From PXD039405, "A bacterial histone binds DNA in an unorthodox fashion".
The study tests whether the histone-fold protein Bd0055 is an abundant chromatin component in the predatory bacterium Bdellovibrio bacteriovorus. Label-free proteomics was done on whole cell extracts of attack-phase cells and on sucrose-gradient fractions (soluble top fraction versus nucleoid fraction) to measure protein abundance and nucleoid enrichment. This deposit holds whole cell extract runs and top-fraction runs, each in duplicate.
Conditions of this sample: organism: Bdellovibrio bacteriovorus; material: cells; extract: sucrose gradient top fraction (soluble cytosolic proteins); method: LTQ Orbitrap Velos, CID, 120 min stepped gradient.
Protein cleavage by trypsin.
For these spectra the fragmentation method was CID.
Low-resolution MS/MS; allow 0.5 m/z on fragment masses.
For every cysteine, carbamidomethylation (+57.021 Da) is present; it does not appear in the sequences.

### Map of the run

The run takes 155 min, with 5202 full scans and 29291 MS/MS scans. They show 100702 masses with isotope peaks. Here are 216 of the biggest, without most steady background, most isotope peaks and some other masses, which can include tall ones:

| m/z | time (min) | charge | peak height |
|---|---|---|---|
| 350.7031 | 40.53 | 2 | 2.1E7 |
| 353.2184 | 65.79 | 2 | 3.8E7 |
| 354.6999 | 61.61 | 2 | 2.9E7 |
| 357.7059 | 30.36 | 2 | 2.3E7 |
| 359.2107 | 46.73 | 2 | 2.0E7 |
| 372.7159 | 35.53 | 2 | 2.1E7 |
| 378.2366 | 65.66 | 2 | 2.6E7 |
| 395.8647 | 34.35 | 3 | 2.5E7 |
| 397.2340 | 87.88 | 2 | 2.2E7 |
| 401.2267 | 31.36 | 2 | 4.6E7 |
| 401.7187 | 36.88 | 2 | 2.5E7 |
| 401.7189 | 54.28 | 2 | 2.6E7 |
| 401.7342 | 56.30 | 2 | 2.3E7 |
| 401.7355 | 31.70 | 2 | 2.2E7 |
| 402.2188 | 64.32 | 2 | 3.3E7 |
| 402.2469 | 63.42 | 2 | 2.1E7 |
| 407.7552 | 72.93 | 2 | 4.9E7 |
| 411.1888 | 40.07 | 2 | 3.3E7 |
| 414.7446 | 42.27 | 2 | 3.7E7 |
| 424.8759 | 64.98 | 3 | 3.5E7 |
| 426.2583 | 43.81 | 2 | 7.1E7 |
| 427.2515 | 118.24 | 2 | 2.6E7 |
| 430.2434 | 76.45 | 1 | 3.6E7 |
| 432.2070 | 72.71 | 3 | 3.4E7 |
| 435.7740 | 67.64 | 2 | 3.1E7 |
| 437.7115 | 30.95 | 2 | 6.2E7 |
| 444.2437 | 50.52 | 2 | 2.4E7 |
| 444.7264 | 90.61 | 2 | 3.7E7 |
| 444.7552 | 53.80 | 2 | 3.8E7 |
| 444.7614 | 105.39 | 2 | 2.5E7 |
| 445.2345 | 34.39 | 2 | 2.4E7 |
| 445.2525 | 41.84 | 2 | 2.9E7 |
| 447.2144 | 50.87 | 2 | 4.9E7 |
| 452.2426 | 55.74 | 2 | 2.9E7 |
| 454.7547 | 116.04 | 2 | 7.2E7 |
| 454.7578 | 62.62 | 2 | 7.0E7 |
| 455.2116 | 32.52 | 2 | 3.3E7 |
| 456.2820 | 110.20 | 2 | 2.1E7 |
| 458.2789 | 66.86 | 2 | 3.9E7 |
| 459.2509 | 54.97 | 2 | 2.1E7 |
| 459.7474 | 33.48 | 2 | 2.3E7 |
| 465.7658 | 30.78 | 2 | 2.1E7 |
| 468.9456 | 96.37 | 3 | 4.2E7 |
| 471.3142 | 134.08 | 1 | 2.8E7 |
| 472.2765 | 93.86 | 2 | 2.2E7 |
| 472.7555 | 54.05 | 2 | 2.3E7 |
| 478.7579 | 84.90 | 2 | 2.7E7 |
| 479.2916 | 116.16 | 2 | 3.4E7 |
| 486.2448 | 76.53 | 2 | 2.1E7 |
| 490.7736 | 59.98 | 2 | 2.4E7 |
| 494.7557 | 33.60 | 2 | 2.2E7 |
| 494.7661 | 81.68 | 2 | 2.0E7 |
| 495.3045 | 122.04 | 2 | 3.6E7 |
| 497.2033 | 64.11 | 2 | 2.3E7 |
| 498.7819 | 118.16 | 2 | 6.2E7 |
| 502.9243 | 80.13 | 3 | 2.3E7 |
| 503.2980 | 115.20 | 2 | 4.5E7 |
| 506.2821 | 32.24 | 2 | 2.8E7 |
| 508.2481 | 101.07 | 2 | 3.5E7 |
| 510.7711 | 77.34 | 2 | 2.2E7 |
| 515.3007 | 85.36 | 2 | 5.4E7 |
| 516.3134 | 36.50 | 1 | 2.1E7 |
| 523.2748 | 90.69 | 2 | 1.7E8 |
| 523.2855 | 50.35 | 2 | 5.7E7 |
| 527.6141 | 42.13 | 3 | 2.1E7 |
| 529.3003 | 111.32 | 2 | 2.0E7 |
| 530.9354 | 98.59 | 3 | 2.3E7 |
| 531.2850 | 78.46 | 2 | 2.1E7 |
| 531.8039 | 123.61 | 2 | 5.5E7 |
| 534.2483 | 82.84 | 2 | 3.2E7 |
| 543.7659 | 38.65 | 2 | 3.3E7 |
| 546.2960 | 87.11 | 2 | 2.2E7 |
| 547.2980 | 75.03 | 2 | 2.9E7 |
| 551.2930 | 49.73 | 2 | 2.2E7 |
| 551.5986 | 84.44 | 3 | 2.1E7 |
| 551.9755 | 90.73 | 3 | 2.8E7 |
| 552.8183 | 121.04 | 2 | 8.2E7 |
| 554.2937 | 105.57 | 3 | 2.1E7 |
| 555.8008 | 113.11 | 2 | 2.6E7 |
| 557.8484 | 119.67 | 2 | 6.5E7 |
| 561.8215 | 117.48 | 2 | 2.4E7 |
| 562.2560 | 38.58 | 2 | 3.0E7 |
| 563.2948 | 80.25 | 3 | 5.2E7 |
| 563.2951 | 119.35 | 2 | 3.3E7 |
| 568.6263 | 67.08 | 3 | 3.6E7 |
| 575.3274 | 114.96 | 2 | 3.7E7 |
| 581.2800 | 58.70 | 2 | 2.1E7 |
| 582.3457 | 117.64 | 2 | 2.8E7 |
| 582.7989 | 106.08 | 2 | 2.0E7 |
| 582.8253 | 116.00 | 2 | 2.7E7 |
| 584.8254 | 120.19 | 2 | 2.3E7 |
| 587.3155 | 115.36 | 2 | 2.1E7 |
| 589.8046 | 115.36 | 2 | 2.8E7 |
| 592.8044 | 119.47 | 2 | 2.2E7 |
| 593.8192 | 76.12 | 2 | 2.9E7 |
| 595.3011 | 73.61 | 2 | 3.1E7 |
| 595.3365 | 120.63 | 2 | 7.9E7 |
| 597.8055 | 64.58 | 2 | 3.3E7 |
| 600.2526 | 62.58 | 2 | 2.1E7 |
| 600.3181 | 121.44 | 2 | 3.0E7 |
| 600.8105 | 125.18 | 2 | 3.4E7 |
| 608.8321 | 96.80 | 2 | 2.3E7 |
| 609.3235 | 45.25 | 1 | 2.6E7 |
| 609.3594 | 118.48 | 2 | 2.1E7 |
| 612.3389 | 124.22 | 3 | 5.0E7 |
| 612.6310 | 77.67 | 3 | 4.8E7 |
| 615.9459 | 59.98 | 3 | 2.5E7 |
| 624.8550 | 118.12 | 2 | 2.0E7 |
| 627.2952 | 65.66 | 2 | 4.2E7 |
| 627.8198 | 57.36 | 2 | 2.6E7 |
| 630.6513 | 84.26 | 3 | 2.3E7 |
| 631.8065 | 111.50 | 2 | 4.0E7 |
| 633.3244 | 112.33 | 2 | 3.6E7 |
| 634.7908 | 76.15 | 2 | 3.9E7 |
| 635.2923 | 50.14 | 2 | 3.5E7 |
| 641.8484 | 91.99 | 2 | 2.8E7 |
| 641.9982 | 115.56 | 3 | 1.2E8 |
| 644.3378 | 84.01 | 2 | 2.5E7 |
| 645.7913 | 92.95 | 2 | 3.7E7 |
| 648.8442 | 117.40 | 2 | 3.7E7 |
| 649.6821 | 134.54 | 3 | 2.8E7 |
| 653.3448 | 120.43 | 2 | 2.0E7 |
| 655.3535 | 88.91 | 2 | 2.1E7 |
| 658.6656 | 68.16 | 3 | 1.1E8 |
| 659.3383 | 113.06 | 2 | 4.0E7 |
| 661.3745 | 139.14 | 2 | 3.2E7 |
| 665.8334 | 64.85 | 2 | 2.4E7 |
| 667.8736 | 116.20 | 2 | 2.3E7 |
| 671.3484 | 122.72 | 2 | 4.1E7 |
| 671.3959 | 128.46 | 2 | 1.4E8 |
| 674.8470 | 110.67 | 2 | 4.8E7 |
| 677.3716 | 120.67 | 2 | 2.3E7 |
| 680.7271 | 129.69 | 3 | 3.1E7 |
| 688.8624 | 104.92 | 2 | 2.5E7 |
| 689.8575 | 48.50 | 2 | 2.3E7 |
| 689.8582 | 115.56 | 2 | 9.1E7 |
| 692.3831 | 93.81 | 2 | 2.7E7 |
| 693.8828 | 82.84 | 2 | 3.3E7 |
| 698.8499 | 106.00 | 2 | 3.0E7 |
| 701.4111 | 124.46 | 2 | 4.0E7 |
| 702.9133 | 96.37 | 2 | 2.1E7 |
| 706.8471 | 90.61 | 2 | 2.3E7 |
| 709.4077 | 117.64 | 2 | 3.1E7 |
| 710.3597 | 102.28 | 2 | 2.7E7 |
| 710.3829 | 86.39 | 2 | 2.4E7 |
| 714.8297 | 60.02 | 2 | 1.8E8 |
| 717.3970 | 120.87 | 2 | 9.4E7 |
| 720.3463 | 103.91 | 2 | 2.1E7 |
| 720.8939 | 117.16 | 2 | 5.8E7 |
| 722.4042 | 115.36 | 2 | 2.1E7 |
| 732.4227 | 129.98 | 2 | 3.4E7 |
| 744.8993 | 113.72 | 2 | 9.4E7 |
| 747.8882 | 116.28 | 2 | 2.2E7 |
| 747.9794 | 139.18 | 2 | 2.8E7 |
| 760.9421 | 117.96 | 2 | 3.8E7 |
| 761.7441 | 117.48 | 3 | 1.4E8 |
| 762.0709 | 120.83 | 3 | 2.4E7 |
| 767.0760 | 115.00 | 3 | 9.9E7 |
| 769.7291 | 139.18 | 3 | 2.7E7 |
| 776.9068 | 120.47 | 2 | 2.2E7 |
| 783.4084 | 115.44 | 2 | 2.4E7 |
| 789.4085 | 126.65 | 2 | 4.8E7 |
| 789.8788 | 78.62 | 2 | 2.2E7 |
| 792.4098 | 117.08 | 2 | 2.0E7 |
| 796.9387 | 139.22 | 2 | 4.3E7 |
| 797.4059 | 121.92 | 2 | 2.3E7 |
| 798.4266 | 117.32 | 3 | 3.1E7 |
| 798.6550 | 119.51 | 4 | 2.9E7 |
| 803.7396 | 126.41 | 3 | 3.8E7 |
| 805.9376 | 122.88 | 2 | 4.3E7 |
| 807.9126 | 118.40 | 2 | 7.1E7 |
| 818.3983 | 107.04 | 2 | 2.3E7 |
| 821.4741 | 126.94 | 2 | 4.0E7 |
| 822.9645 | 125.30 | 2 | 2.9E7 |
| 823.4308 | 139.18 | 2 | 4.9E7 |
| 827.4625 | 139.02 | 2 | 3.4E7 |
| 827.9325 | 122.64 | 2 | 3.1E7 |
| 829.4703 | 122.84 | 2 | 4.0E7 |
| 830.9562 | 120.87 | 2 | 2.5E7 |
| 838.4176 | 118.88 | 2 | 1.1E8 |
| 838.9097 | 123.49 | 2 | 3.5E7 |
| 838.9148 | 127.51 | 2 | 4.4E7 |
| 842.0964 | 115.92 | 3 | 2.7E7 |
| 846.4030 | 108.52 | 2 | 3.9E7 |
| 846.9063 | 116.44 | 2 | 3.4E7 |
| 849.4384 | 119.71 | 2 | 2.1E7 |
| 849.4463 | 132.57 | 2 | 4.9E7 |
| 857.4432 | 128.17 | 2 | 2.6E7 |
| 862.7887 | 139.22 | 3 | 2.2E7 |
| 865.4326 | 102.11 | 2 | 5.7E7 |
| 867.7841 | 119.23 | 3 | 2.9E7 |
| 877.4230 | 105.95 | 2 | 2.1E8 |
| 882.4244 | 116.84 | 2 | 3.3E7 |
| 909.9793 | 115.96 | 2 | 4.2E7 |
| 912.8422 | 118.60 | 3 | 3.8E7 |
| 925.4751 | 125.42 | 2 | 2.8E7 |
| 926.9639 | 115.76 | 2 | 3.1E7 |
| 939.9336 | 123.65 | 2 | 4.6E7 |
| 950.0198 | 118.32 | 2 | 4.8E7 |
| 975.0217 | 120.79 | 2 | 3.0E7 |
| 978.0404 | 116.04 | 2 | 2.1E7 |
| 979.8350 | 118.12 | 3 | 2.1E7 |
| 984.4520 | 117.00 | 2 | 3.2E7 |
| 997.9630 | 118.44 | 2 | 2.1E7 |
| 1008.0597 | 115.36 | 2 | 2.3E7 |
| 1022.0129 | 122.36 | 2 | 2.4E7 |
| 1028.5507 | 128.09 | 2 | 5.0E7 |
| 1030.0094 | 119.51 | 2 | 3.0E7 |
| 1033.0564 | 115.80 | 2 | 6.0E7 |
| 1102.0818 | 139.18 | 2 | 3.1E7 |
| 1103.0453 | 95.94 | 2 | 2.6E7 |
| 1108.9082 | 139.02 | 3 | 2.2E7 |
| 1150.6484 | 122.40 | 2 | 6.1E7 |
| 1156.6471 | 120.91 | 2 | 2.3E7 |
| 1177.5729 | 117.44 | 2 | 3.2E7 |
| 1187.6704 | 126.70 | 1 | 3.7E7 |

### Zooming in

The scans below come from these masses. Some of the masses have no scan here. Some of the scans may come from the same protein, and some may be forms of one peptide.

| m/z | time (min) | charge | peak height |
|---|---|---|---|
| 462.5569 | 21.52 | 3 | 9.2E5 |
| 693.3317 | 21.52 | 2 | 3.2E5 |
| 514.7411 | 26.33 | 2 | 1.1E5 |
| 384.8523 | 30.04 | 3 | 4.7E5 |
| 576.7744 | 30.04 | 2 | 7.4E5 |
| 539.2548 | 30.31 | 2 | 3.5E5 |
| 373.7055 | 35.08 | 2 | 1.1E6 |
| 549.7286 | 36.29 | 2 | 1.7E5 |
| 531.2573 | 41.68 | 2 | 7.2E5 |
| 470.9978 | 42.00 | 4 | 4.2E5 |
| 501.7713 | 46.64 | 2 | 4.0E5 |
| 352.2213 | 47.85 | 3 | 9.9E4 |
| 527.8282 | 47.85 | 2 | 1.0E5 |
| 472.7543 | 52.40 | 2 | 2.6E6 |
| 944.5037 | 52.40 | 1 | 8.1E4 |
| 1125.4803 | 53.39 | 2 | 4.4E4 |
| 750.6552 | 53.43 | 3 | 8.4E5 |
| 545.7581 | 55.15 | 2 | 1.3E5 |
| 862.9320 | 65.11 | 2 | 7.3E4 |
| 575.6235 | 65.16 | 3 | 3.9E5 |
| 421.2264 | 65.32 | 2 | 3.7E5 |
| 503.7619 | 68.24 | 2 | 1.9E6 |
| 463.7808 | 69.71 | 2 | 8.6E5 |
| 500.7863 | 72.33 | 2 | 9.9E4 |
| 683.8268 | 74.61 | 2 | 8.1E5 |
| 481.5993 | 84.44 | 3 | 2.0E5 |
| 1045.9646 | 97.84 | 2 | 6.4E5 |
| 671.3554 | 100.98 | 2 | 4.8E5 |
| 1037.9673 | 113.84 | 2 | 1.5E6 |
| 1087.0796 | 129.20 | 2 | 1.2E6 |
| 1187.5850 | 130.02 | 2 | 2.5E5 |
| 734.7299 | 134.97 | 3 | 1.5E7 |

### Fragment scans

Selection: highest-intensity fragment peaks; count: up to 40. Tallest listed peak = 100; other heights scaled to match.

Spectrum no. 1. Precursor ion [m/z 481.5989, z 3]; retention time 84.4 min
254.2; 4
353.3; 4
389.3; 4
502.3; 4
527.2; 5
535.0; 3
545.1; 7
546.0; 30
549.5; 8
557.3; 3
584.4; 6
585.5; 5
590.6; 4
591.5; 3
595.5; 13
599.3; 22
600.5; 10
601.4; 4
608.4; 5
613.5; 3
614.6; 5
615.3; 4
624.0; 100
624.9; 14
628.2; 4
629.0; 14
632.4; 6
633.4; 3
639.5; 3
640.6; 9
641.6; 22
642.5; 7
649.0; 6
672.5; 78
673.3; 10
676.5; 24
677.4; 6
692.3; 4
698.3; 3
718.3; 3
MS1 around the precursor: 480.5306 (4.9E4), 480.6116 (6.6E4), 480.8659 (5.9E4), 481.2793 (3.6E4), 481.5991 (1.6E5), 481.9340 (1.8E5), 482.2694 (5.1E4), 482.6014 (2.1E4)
Best match: VPGVTEDISRLEK
Match probability: 99%
From: 4-hydroxyphenylpyruvate dioxygenase (Bd3543, Q6MHJ8)
Interpreted peaks:
254.2  b3
353.3  b4
389.3  y3
546.0  y9²⁺
584.4  b11²⁺
595.5  y10²⁺
624.0  y11²⁺
632.4  y5
633.4  y5 M+1
649.0  b12²⁺
672.5  y12²⁺
698.3  b7

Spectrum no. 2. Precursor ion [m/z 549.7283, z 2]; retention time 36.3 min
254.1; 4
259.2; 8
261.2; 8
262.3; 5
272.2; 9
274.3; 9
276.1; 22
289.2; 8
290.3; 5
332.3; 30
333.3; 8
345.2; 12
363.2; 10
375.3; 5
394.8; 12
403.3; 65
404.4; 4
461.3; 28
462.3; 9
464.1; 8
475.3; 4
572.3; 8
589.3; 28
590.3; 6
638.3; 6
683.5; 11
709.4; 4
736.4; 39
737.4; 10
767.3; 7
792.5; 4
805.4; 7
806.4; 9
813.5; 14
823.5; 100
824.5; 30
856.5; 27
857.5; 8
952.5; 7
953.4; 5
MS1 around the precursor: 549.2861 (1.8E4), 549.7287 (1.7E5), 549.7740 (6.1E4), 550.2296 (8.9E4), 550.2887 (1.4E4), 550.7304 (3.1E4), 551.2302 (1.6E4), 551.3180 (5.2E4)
Best match: DCSFQEGQK
Match probability: 99%
From: Protein-arginine deiminase C-terminal domain-containing protein (Bd1936, Q6MLS0)
Interpreted peaks:
276.1  b2
332.3  y3
345.2  b3-H2O
363.2  b3
403.3  y7-H2O²⁺
461.3  y4
462.3  y4 M+1
572.3  y5-NH3
589.3  y5
590.3  y5 M+1
638.3  b5
736.4  y6
737.4  y6 M+1
767.3  b6
805.4  y7-H2O
806.4  y7-NH3
823.5  y7
824.5  y7 M+1
952.5  b8
953.4  b8 M+1

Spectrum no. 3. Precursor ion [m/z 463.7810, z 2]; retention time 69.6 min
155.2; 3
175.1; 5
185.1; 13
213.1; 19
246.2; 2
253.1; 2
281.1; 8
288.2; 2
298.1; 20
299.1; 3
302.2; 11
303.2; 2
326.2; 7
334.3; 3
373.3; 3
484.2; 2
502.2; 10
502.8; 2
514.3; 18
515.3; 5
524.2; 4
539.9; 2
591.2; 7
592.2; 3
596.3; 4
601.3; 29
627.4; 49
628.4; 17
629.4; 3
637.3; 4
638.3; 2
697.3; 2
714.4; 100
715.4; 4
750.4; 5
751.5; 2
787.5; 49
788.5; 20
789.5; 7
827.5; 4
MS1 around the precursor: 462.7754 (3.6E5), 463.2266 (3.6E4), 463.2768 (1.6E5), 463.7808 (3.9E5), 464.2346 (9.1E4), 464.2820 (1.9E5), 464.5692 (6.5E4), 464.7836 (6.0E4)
Best match: VLLVEPEK
Match probability: 98%
From: Cyclic nucleotide-binding domain-containing protein (Bd3374, Q6MI06)
Interpreted peaks:
185.1  a2
213.1  b2
298.1  a3
326.2  b3
373.3  y3
484.2  y4-H2O
502.2  y4
601.3  y5
697.3  y6-NH3
714.4  y6
715.4  y6 M+1
827.5  y7

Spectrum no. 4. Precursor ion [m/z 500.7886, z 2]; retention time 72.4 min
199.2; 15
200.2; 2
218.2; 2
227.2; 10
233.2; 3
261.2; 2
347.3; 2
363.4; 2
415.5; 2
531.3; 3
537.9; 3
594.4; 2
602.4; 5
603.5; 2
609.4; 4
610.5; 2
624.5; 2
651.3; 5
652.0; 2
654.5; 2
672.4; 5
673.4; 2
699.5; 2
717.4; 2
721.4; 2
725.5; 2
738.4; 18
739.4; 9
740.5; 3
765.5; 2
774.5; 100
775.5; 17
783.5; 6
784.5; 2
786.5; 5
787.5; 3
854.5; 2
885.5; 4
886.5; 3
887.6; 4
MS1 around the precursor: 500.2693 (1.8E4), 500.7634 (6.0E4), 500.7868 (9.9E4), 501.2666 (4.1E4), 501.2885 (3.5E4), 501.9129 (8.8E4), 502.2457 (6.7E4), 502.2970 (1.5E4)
Best match: LIGDAALAEK
Match probability: 99%
From: Phosphoglycerol transferase (Bd2574, Q6MK39)
Interpreted peaks:
199.2  a2
227.2  b2
347.3  y3
531.3  y5
602.4  y6
603.5  y6 M+1
654.5  b7
717.4  y7
725.5  b8
774.5  y8
775.5  y8 M+1
854.5  b9
887.6  y9

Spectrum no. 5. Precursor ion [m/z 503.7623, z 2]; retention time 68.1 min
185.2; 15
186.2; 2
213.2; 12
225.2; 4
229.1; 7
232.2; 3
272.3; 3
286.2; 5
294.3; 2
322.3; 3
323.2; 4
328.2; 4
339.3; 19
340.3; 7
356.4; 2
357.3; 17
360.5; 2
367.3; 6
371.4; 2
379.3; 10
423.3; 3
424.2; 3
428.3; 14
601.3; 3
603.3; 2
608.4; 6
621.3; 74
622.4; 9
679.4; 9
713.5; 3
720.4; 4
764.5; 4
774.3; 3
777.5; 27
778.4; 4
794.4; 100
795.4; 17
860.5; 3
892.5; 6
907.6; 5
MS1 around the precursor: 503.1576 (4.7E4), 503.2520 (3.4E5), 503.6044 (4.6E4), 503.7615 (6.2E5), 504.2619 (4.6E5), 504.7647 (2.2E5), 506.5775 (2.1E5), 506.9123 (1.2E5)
Best match: VIDADQAFK
Match probability: 99%
From: 4-hydroxyphenylpyruvate dioxygenase (Bd3543, Q6MHJ8)
Interpreted peaks:
185.2  a2
213.2  b2
294.3  y2
328.2  b3
371.4  a4
608.4  y5
679.4  y6
713.5  b7
777.5  y7-NH3
778.4  y7-NH3 M+1
794.4  y7
795.4  y7 M+1
860.5  b8
907.6  y8

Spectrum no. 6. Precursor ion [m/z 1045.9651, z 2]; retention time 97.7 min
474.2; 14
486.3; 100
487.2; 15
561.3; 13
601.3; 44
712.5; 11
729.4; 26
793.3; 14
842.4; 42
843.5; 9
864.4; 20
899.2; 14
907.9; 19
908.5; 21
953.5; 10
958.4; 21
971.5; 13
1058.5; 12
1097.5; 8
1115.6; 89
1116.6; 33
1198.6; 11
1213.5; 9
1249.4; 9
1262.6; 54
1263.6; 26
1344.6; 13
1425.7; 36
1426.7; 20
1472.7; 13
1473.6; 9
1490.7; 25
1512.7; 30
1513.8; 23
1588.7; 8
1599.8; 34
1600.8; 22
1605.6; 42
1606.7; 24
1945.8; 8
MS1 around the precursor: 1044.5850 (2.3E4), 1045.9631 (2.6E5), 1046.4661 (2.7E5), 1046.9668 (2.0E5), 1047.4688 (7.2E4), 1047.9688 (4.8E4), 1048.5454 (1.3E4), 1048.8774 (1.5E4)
Best match: EFSGASSYM[Oxidation]GSELQDPEIK
Match probability: 99%
From: Uncharacterized protein (Bd2685, Q6MJT3)
Interpreted peaks:
474.2  b5-H2O
486.3  y4
487.2  y4 M+1
561.3  b6-H2O
601.3  y5
729.4  y6
842.4  y7
843.5  y7 M+1
864.4  y16²⁺
907.9  y17²⁺
953.5  y8-H2O
958.4  b9-H2O
971.5  y8
1058.5  y9
1097.5  y10-H2O
1115.6  y10
1116.6  y10 M+1
1249.4  b12
1262.6  y11
1263.6  y11 M+1
1344.6  b13-H2O
1425.7  y12
1426.7  y12 M+1
1472.7  b14-H2O
1490.7  b14
1512.7  y13
1513.8  y13 M+1
1588.7  b15-NH3
1599.8  y14
1600.8  y14 M+1
1605.6  b15
1606.7  b15 M+1

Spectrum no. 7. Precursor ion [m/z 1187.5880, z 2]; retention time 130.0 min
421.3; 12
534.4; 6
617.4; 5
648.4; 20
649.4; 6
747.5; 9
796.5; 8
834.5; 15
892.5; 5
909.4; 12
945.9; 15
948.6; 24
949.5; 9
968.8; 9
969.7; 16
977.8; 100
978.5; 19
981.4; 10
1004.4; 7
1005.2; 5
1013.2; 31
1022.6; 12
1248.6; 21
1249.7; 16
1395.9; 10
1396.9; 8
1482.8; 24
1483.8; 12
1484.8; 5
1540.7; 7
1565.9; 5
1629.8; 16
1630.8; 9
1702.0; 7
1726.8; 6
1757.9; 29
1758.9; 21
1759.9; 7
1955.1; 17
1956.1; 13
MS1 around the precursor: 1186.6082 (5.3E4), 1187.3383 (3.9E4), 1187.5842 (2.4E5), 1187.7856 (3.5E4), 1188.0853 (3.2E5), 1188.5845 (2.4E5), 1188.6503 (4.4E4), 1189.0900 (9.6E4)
Best match: no peptide assigned

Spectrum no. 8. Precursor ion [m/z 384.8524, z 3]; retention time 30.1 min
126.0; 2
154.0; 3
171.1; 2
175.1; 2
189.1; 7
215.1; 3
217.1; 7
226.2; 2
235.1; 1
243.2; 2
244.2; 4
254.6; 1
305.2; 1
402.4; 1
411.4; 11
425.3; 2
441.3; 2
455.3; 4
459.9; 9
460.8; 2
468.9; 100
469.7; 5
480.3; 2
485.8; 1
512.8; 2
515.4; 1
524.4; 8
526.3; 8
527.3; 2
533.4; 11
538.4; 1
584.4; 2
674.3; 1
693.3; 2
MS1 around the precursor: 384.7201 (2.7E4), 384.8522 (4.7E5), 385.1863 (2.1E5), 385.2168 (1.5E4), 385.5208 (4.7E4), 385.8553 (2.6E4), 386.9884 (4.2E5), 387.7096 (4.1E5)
Best match: SEDFGHVHPK
Match probability: 99%
From: Cyclic nucleotide-binding domain-containing protein (Bd3374, Q6MI06)
Interpreted peaks:
189.1  a2
217.1  b2
226.2  y2-H2O
244.2  y2
411.4  y7²⁺
455.3  b8²⁺
459.9  y8-H2O²⁺
468.9  y8²⁺
480.3  y4
524.4  y9-H2O²⁺
533.4  y9²⁺

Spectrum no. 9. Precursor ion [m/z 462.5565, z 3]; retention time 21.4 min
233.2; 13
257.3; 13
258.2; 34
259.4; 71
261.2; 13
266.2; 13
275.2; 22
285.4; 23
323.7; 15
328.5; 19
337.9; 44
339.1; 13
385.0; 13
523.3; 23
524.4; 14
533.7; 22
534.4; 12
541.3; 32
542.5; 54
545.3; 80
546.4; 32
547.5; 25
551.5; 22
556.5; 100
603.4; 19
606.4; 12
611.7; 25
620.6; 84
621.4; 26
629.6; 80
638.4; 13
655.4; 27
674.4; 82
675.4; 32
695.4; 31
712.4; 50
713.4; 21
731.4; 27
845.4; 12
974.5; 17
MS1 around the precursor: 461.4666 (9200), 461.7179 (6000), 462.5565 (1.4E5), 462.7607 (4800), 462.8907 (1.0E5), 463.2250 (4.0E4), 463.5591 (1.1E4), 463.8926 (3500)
Best match: GARPYEGNEHQK
Match probability: 99%
From: 4-hydroxyphenylpyruvate dioxygenase (Bd3543, Q6MHJ8)
Interpreted peaks:
257.3  a3
258.2  y2-NH3
275.2  y2
285.4  b3
337.9  b6²⁺
523.3  y4-H2O
541.3  y4
545.3  b5
546.4  b5 M+1
551.5  y9²⁺
556.5  b10²⁺
620.6  b11²⁺
629.6  y10²⁺
638.4  y5-NH3
655.4  y5
674.4  b6
675.4  b6 M+1
712.4  y6
731.4  b7
845.4  b8
974.5  b9

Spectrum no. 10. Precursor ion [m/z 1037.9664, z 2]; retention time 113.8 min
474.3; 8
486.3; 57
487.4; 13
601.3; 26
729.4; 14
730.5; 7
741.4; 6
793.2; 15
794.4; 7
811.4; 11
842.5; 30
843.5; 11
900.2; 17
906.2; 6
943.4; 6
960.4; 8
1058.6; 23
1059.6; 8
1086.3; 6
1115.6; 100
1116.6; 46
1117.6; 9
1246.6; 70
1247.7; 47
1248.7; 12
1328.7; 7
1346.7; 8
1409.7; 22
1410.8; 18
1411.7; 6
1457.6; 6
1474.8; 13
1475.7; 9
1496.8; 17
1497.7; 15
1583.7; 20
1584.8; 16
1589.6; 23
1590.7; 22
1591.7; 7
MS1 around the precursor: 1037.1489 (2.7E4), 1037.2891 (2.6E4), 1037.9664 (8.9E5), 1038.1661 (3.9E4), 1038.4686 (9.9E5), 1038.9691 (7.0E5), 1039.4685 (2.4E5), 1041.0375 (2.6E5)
Compared with scan 6, this peptide measures about 16.00 Da lighter. Shared peaks include that scan's y4, y5, y6, y7, y9 and y10. Shifted by that mass: scan 6's b14 to 1474.8, b15 to 1589.6, y11 to 1246.6, y12 to 1409.7, y13 to 1496.8.
Best match: EFSGASSYMGSELQDPEIK
Match probability: 99%
From: Uncharacterized protein (Bd2685, Q6MJT3)
Interpreted peaks:
474.3  b5-H2O
486.3  y4
487.4  y4 M+1
601.3  y5
729.4  y6
730.5  y6 M+1
811.4  b8-H2O
842.5  y7
843.5  y7 M+1
900.2  y17²⁺
943.4  b9-NH3
960.4  b9
1058.6  y9
1059.6  y9 M+1
1086.3  b11-H2O
1115.6  y10
1116.6  y10 M+1
1246.6  y11
1247.7  y11 M+1
1328.7  b13-H2O
1346.7  b13
1409.7  y12
1410.8  y12 M+1
1457.6  b14-NH3
1474.8  b14
1475.7  b14 M+1
1496.8  y13
1497.7  y13 M+1
1583.7  y14
1584.8  y14 M+1
1589.6  b15
1590.7  b15 M+1

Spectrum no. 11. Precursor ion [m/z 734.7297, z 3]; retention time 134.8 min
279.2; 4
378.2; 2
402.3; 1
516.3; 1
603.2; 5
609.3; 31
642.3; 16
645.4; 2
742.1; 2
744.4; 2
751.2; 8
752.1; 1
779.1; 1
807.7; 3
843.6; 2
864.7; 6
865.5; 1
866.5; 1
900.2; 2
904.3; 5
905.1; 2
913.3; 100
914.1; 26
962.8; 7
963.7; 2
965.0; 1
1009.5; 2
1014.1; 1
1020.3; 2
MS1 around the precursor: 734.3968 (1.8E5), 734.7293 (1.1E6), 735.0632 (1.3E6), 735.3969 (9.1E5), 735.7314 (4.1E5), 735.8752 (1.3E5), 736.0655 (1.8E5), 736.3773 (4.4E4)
Best match: no confident match

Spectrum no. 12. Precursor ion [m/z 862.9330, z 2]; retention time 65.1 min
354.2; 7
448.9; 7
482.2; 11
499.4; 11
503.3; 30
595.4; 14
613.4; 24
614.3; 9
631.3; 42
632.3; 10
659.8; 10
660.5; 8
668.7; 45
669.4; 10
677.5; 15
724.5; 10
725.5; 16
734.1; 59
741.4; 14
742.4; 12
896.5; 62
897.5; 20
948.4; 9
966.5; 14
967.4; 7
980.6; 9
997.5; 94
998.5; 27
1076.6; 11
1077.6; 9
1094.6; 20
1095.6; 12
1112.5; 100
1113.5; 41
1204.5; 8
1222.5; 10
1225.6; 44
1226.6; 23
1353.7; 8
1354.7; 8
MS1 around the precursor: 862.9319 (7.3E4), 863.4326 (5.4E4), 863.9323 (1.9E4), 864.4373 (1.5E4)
Best match: EEIQLDTHQQSQLR
Match probability: 99%
From: Cyclic nucleotide-binding domain-containing protein (Bd3374, Q6MI06)
Interpreted peaks:
354.2  b3-H2O
448.9  y7²⁺
482.2  b4-H2O
499.4  y8²⁺
503.3  y4
595.4  b5-H2O
631.3  y5
632.3  y5 M+1
677.5  y11²⁺
734.1  y12²⁺
741.4  y6-H2O
896.5  y7
897.5  y7 M+1
948.4  b8-H2O
966.5  b8
967.4  b8 M+1
980.6  y8-NH3
997.5  y8
998.5  y8 M+1
1076.6  b9-H2O
1077.6  b9-H2O M+1
1094.6  b9 or y9-H2O
1112.5  y9
1113.5  y9 M+1
1204.5  b10-H2O
1222.5  b10
1225.6  y10
1226.6  y10 M+1
1353.7  y11
1354.7  y11 M+1

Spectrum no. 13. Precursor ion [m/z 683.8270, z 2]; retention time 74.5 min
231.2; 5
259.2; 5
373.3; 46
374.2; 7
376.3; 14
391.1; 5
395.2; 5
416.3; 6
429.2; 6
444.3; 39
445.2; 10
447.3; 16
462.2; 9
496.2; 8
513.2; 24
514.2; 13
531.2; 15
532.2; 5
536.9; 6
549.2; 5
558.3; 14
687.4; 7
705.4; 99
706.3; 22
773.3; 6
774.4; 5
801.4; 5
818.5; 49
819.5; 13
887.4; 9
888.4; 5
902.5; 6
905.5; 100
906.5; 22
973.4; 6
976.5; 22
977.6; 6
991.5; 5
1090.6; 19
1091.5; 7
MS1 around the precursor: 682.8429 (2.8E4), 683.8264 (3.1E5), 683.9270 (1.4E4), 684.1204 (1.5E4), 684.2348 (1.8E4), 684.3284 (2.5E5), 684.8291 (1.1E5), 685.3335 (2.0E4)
Best match: EFNASIEEATQK
Match probability: 99%
From: Protein-arginine deiminase C-terminal domain-containing protein (Bd1936, Q6MLS0)
Interpreted peaks:
259.2  b2-H2O
373.3  b3-H2O
376.3  y3
391.1  b3
429.2  y4-H2O
444.3  b4-H2O or y8-H2O²⁺
447.3  y4
462.2  b4
531.2  b5-H2O
536.9  y10-H2O²⁺
549.2  b5
558.3  y5-H2O
687.4  y6-H2O
705.4  y6
706.3  y6 M+1
773.3  b7-H2O
801.4  y7-NH3
818.5  y7
819.5  y7 M+1
887.4  y8-H2O
902.5  b8-H2O
905.5  y8
906.5  y8 M+1
973.4  b9-H2O
976.5  y9
977.6  y9 M+1
991.5  b9
1090.6  y10
1091.5  y10 M+1

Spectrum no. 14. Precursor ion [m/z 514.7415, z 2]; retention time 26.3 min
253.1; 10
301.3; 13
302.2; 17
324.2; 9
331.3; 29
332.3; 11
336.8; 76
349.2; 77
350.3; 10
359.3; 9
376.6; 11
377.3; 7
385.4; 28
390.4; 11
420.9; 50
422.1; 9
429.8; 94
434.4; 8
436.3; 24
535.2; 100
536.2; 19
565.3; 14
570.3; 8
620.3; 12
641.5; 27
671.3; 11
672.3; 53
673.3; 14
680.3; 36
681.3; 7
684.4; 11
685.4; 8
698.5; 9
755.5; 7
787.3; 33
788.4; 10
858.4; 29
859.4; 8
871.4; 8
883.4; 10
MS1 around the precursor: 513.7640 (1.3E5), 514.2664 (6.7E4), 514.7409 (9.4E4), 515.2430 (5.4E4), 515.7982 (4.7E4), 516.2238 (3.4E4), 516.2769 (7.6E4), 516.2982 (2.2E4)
Best match: GLADHADSSR
Match probability: 99%
From: Phosphoglycerol transferase (Bd2574, Q6MK39)
Interpreted peaks:
336.8  y6²⁺
349.2  y3
350.3  y3 M+1
420.9  y8-H2O²⁺
429.8  y8²⁺
535.2  y5
536.2  y5 M+1
565.3  b6
672.3  y6
673.3  y6 M+1
680.3  b7
681.3  b7 M+1
787.3  y7
788.4  y7 M+1
858.4  y8
859.4  y8 M+1

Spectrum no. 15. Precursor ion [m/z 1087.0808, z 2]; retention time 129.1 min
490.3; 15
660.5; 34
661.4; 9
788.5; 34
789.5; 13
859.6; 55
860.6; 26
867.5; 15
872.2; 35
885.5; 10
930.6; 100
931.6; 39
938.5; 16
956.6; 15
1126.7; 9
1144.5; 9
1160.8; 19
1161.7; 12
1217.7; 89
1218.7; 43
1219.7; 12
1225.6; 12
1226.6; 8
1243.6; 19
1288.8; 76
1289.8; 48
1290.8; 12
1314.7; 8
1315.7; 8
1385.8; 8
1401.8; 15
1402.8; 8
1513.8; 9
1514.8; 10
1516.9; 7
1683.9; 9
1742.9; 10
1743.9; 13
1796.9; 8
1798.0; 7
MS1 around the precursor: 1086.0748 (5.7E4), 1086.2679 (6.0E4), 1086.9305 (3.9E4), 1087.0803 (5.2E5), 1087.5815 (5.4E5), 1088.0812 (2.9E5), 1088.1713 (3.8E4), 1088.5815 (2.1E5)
Best match: no confident match

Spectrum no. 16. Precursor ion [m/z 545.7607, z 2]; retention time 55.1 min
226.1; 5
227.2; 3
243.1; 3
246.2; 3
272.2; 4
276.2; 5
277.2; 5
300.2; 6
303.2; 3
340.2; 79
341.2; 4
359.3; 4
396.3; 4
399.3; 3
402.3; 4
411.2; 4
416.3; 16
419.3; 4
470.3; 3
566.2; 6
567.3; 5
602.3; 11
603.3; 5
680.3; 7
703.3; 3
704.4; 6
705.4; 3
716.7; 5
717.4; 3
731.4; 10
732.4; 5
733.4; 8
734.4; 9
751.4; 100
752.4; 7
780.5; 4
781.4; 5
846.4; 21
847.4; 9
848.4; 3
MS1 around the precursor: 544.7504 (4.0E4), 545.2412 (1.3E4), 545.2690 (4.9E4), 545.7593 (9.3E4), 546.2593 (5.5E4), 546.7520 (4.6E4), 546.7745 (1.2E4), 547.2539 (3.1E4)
Best match: not identified

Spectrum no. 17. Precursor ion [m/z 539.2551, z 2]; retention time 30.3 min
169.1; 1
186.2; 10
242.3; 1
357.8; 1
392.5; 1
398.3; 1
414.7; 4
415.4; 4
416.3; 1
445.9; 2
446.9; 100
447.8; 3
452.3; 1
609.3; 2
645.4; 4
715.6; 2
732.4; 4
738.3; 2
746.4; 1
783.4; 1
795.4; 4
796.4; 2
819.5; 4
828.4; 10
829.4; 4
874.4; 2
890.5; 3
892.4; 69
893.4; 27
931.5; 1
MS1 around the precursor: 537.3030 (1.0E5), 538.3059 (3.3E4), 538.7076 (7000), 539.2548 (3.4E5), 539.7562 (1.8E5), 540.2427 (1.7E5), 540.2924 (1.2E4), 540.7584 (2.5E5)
Best match: GKPGEEM[Oxidation]WK
Match probability: 99%
From: Uncharacterized protein (Bd2685, Q6MJT3)
Interpreted peaks:
169.1  b2-NH3
186.2  b2
446.9  y7²⁺
609.3  y4
795.4  y6
796.4  y6 M+1
874.4  y7-H2O
892.4  y7
893.4  y7 M+1

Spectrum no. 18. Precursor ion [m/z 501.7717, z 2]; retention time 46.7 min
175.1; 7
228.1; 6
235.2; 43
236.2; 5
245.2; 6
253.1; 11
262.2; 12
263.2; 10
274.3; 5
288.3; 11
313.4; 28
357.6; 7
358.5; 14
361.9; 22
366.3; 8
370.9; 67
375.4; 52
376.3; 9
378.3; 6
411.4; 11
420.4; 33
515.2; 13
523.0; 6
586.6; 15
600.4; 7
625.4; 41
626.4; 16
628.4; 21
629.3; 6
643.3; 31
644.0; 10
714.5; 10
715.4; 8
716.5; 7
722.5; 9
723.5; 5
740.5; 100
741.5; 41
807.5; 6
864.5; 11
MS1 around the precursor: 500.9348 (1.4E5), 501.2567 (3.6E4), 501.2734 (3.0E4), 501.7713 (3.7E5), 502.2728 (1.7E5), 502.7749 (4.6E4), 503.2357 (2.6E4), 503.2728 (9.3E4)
Best match: YVDHIISR
Match probability: 99%
From: Cyclic nucleotide-binding domain-containing protein (Bd3374, Q6MI06)
Interpreted peaks:
175.1  y1
235.2  a2
262.2  y2
263.2  b2
313.4  y5²⁺
361.9  y6-H2O²⁺
370.9  y6²⁺
375.4  y3
376.3  y3 M+1
378.3  b3
411.4  y7-H2O²⁺
420.4  y7²⁺
515.2  b4
600.4  a5
625.4  y5
626.4  y5 M+1
628.4  b5
629.3  b5 M+1
722.5  y6-H2O
740.5  y6

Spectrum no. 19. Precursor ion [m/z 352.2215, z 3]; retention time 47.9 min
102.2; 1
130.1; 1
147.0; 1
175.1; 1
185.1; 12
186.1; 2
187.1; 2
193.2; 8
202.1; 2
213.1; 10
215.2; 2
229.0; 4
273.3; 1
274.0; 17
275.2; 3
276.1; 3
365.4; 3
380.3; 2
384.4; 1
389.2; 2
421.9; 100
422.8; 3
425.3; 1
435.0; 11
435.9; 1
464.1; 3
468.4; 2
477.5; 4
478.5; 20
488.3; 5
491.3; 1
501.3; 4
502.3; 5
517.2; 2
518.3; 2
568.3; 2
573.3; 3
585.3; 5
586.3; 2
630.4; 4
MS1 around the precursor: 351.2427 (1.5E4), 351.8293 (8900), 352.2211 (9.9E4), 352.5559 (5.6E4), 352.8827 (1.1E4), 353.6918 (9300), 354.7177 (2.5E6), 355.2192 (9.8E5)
Best match: VLLVEPEKK
Match probability: 99%
From: Cyclic nucleotide-binding domain-containing protein (Bd3374, Q6MI06)
Interpreted peaks:
185.1  a2
213.1  b2 or b4²⁺
365.4  y6²⁺
421.9  y7²⁺
478.5  y8²⁺
501.3  y4
630.4  y5

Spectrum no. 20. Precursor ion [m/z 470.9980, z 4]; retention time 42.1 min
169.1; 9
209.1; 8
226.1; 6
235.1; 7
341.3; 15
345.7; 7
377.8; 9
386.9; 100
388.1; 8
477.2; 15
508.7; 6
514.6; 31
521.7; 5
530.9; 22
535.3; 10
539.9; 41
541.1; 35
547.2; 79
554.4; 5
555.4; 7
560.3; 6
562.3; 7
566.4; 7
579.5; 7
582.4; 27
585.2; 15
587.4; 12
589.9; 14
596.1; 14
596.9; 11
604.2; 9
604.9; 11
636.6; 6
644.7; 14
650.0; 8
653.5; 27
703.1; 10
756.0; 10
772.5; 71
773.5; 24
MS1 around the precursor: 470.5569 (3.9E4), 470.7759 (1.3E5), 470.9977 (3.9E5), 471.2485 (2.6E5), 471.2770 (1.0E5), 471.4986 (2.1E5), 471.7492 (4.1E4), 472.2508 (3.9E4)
Best match: unknown

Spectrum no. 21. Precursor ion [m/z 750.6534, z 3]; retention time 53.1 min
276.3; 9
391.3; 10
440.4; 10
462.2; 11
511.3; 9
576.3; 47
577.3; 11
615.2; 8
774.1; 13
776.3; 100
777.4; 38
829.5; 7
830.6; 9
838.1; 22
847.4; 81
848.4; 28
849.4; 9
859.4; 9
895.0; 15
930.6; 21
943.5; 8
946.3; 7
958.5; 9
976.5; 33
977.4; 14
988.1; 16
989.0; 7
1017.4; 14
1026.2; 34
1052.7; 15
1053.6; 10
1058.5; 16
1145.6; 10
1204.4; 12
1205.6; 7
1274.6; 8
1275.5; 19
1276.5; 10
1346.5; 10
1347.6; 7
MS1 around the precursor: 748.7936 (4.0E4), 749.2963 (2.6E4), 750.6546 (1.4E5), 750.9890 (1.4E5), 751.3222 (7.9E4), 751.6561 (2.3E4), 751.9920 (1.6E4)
Best match: AKPDVSSEEDSEEAAENADEK
Match probability: 99%
From: Uncharacterized protein (Bd2685, Q6MJT3)
Interpreted peaks:
276.3  y2
391.3  y3
462.2  y4
511.3  b5
576.3  y5
577.3  y5 M+1
776.3  y7
777.4  y7 M+1
838.1  b16²⁺
847.4  y8
848.4  y8 M+1
895.0  b17²⁺
930.6  b18²⁺
943.5  b9
958.5  y9-H2O
976.5  y9
988.1  b19²⁺
1026.2  y19²⁺
1052.7  b20²⁺
1058.5  b10
1145.6  b11
1274.6  b12

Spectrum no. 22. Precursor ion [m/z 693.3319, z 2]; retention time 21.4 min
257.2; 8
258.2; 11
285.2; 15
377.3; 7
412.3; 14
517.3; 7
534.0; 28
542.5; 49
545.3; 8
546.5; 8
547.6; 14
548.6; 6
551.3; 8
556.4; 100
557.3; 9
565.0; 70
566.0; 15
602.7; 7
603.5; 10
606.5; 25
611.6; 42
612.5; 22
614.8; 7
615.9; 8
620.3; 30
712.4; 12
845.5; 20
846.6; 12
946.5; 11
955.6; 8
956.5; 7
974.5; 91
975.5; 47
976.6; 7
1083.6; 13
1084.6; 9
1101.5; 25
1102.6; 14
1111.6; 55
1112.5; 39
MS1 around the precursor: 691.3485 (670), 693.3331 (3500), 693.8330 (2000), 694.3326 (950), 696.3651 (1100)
The same neutral mass as scan 9, at another charge and at about the same time. Recurring here: scan 9's b3, b5, b8, b9, b10²⁺, y6 and y9²⁺.
Best match: GARPYEGNEHQK
Match probability: 99%
From: 4-hydroxyphenylpyruvate dioxygenase (Bd3543, Q6MHJ8)
Interpreted peaks:
258.2  y2-NH3
285.2  b3
412.3  y3
517.3  a5
542.5  y9-H2O²⁺
545.3  b5
551.3  y9²⁺
556.4  b10²⁺
620.3  b11²⁺ or y10-H2O²⁺
712.4  y6
845.5  b8
846.6  b8 M+1
946.5  a9
974.5  b9
975.5  b9 M+1
1083.6  y9-H2O or a10
1101.5  y9
1102.6  y9 M+1
1111.6  b10
1112.5  b10 M+1

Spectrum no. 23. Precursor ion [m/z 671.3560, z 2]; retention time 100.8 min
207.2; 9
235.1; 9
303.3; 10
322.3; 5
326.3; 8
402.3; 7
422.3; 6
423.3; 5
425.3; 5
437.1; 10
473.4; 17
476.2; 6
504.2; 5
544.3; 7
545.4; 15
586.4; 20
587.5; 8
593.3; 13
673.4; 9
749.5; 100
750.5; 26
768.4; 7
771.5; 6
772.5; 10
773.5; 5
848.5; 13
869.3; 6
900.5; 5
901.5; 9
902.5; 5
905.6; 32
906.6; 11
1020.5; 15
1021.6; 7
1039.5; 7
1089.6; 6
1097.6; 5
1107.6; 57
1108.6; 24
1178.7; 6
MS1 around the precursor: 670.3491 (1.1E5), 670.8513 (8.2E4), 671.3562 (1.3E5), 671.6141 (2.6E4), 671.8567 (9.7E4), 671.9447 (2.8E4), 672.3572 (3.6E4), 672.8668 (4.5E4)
Best match: YASDGVYLAVGVK
Match probability: 99%
From: Cyclic nucleotide-binding domain-containing protein (Bd3374, Q6MI06)
Interpreted peaks:
207.2  a2
235.1  b2
303.3  y3
322.3  b3
402.3  y4
437.1  b4
473.4  y5
476.2  b5-H2O
545.4  y11-H2O²⁺
586.4  y6
587.5  y6 M+1
593.3  b6
749.5  y7
750.5  y7 M+1
848.5  y8
869.3  b8
905.6  y9
906.6  y9 M+1
1020.5  y10
1039.5  b10
1089.6  y11-H2O
1107.6  y11
1108.6  y11 M+1
1178.7  y12

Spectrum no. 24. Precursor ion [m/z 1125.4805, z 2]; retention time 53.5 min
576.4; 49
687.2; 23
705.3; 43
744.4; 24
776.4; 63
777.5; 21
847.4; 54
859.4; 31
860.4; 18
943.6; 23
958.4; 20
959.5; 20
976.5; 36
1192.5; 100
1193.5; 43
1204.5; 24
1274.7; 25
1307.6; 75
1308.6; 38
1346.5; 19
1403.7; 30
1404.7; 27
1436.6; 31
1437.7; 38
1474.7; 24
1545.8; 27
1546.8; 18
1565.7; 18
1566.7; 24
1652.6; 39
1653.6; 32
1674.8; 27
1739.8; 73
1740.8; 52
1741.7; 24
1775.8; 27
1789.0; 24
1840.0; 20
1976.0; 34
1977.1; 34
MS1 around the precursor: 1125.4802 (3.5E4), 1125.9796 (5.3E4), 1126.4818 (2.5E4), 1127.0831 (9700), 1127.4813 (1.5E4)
Same neutral mass as scan 21, at another charge and at about the same time. The peaks in common include that scan's b9, b12, y5, y7, y8 and y9.
Best match: AKPDVSSEEDSEEAAENADEK
Match probability: 99%
From: Uncharacterized protein (Bd2685, Q6MJT3)
Interpreted peaks:
576.4  y5
705.3  y6
776.4  y7
777.5  y7 M+1
847.4  y8
943.6  b9
958.4  y9-H2O
959.5  y9-NH3
976.5  y9
1192.5  y11
1193.5  y11 M+1
1274.7  b12
1307.6  y12
1308.6  y12 M+1
1403.7  b13
1404.7  b13 M+1
1436.6  y13
1474.7  b14
1545.8  b15
1546.8  b15 M+1
1565.7  y14
1652.6  y15
1653.6  y15 M+1
1674.8  b16
1739.8  y16
1740.8  y16 M+1
1789.0  b17

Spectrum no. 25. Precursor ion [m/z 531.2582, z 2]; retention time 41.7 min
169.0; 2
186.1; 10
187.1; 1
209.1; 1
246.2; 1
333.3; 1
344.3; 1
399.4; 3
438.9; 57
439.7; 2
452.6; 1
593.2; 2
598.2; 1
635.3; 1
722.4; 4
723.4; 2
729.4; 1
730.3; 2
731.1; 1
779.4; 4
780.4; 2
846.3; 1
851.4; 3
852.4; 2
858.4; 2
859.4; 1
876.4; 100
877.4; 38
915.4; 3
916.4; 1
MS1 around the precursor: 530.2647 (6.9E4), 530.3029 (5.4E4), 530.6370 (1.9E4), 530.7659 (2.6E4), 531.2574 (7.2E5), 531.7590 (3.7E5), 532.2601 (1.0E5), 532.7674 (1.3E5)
Compared with scan 17, the neutral mass is about 15.99 Da lighter. Recurring here: scan 17's b2. Moved by the same mass, divided by the ion's charge: scan 17's y4 to 593.2, y6 to 779.4, y7 to 876.4, y7²⁺ to 438.9.
Best match: GKPGEEMWK
Match probability: 99%
From: Uncharacterized protein (Bd2685, Q6MJT3)
Interpreted peaks:
186.1  b2
438.9  y7²⁺
593.2  y4
598.2  b6
722.4  y5
723.4  y5 M+1
779.4  y6
780.4  y6 M+1
876.4  y7
877.4  y7 M+1
915.4  b8
916.4  b8 M+1

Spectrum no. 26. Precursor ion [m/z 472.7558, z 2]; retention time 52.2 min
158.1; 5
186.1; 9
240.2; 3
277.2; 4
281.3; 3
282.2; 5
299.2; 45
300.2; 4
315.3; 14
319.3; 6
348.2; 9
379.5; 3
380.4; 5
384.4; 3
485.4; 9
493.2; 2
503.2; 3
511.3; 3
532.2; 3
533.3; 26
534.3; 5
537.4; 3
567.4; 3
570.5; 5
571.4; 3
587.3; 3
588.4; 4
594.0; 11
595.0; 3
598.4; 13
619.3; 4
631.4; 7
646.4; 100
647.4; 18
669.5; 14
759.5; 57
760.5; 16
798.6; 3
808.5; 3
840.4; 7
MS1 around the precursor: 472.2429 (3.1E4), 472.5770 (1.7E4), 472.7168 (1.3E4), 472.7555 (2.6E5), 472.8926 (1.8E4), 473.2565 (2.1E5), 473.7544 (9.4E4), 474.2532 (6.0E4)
Best match: NAILVDGDK
Match probability: 99%
From: 4-hydroxyphenylpyruvate dioxygenase (Bd3543, Q6MHJ8)
Interpreted peaks:
158.1  a2
186.1  b2
281.3  b3-H2O
282.2  b3-NH3
299.2  b3
319.3  y3
380.4  y7²⁺
384.4  a4
511.3  b5
533.3  y5
534.3  y5 M+1
598.4  a6
646.4  y6
647.4  y6 M+1
759.5  y7
760.5  y7 M+1
798.6  b8

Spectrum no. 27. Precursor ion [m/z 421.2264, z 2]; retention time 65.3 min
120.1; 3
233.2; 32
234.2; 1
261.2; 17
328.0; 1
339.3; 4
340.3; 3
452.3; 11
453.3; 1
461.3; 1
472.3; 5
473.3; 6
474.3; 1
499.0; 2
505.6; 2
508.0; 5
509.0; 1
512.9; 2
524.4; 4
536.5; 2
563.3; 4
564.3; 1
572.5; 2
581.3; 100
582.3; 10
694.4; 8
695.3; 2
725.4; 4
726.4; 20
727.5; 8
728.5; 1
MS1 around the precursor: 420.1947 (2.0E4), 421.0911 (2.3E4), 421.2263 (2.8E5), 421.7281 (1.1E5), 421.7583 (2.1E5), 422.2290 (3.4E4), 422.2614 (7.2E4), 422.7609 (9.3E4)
Best match: no reliable match

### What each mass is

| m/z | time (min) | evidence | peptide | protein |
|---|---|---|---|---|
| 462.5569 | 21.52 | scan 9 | GARPYEGNEHQK | 4-hydroxyphenylpyruvate dioxygenase (Q6MHJ8) |
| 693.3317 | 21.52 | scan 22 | GARPYEGNEHQK | 4-hydroxyphenylpyruvate dioxygenase (Q6MHJ8) |
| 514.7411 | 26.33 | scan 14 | GLADHADSSR | Phosphoglycerol transferase (Q6MK39) |
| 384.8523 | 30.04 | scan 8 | SEDFGHVHPK | Cyclic nucleotide-binding domain-containing protein (Q6MI06) |
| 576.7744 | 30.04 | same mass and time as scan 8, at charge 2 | SEDFGHVHPK | Cyclic nucleotide-binding domain-containing protein (Q6MI06) |
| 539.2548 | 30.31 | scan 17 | GKPGEEM[Oxidation]WK | Uncharacterized protein (Q6MJT3) |
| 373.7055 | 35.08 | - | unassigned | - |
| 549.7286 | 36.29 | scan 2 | DCSFQEGQK | Protein-arginine deiminase C-terminal domain-containing protein (Q6MLS0) |
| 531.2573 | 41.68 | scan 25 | GKPGEEMWK | Uncharacterized protein (Q6MJT3) |
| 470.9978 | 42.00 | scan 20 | unassigned | - |
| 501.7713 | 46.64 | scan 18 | YVDHIISR | Cyclic nucleotide-binding domain-containing protein (Q6MI06) |
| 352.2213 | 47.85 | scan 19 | VLLVEPEKK | Cyclic nucleotide-binding domain-containing protein (Q6MI06) |
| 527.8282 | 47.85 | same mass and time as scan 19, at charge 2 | VLLVEPEKK | Cyclic nucleotide-binding domain-containing protein (Q6MI06) |
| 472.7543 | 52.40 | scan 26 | NAILVDGDK | 4-hydroxyphenylpyruvate dioxygenase (Q6MHJ8) |
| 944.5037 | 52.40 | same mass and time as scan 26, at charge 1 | NAILVDGDK | 4-hydroxyphenylpyruvate dioxygenase (Q6MHJ8) |
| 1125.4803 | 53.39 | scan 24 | AKPDVSSEEDSEEAAENADEK | Uncharacterized protein (Q6MJT3) |
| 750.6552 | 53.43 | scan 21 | AKPDVSSEEDSEEAAENADEK | Uncharacterized protein (Q6MJT3) |
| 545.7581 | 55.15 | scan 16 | unassigned | - |
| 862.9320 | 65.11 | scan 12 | EEIQLDTHQQSQLR | Cyclic nucleotide-binding domain-containing protein (Q6MI06) |
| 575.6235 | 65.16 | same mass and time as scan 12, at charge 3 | EEIQLDTHQQSQLR | Cyclic nucleotide-binding domain-containing protein (Q6MI06) |
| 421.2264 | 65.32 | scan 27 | unassigned | - |
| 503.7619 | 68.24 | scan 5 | VIDADQAFK | 4-hydroxyphenylpyruvate dioxygenase (Q6MHJ8) |
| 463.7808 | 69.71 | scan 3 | VLLVEPEK | Cyclic nucleotide-binding domain-containing protein (Q6MI06) |
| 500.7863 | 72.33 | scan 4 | LIGDAALAEK | Phosphoglycerol transferase (Q6MK39) |
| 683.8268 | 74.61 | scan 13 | EFNASIEEATQK | Protein-arginine deiminase C-terminal domain-containing protein (Q6MLS0) |
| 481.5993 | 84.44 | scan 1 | VPGVTEDISRLEK | 4-hydroxyphenylpyruvate dioxygenase (Q6MHJ8) |
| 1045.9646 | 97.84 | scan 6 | EFSGASSYM[Oxidation]GSELQDPEIK | Uncharacterized protein (Q6MJT3) |
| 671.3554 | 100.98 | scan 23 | YASDGVYLAVGVK | Cyclic nucleotide-binding domain-containing protein (Q6MI06) |
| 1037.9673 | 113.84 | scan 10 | EFSGASSYMGSELQDPEIK | Uncharacterized protein (Q6MJT3) |
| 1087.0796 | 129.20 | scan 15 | unassigned | - |
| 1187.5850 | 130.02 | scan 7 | unassigned | - |
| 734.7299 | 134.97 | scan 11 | unassigned | - |

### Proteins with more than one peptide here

- Scans 1, 5, 9, 22 and 26: 4 peptides of 4-hydroxyphenylpyruvate dioxygenase (Bd3543, Q6MHJ8). These scans cover residues 86-94, 100-111 and 278-299 of its 352 residues.
- Scans 2 and 13: 2 peptides of Protein-arginine deiminase C-terminal domain-containing protein (Bd1936, Q6MLS0). These scans cover residues 166-174 and 429-440 of its 559 residues.
- Scans 3, 8, 12, 18, 19 and 23: 6 peptides of Cyclic nucleotide-binding domain-containing protein (Bd3374, Q6MI06). These scans cover residues 109-118, 170-178, 257-264 and 368-394 of its 475 residues.
- Scans 4 and 14: 2 peptides of Phosphoglycerol transferase (Bd2574, Q6MK39). These scans cover residues 521-530 and 709-718 of its 718 residues.
- Scans 6, 10, 17, 21, 24 and 25: 3 peptides of Uncharacterized protein (Bd2685, Q6MJT3). These scans cover residues 65-92 and 119-139 of its 152 residues.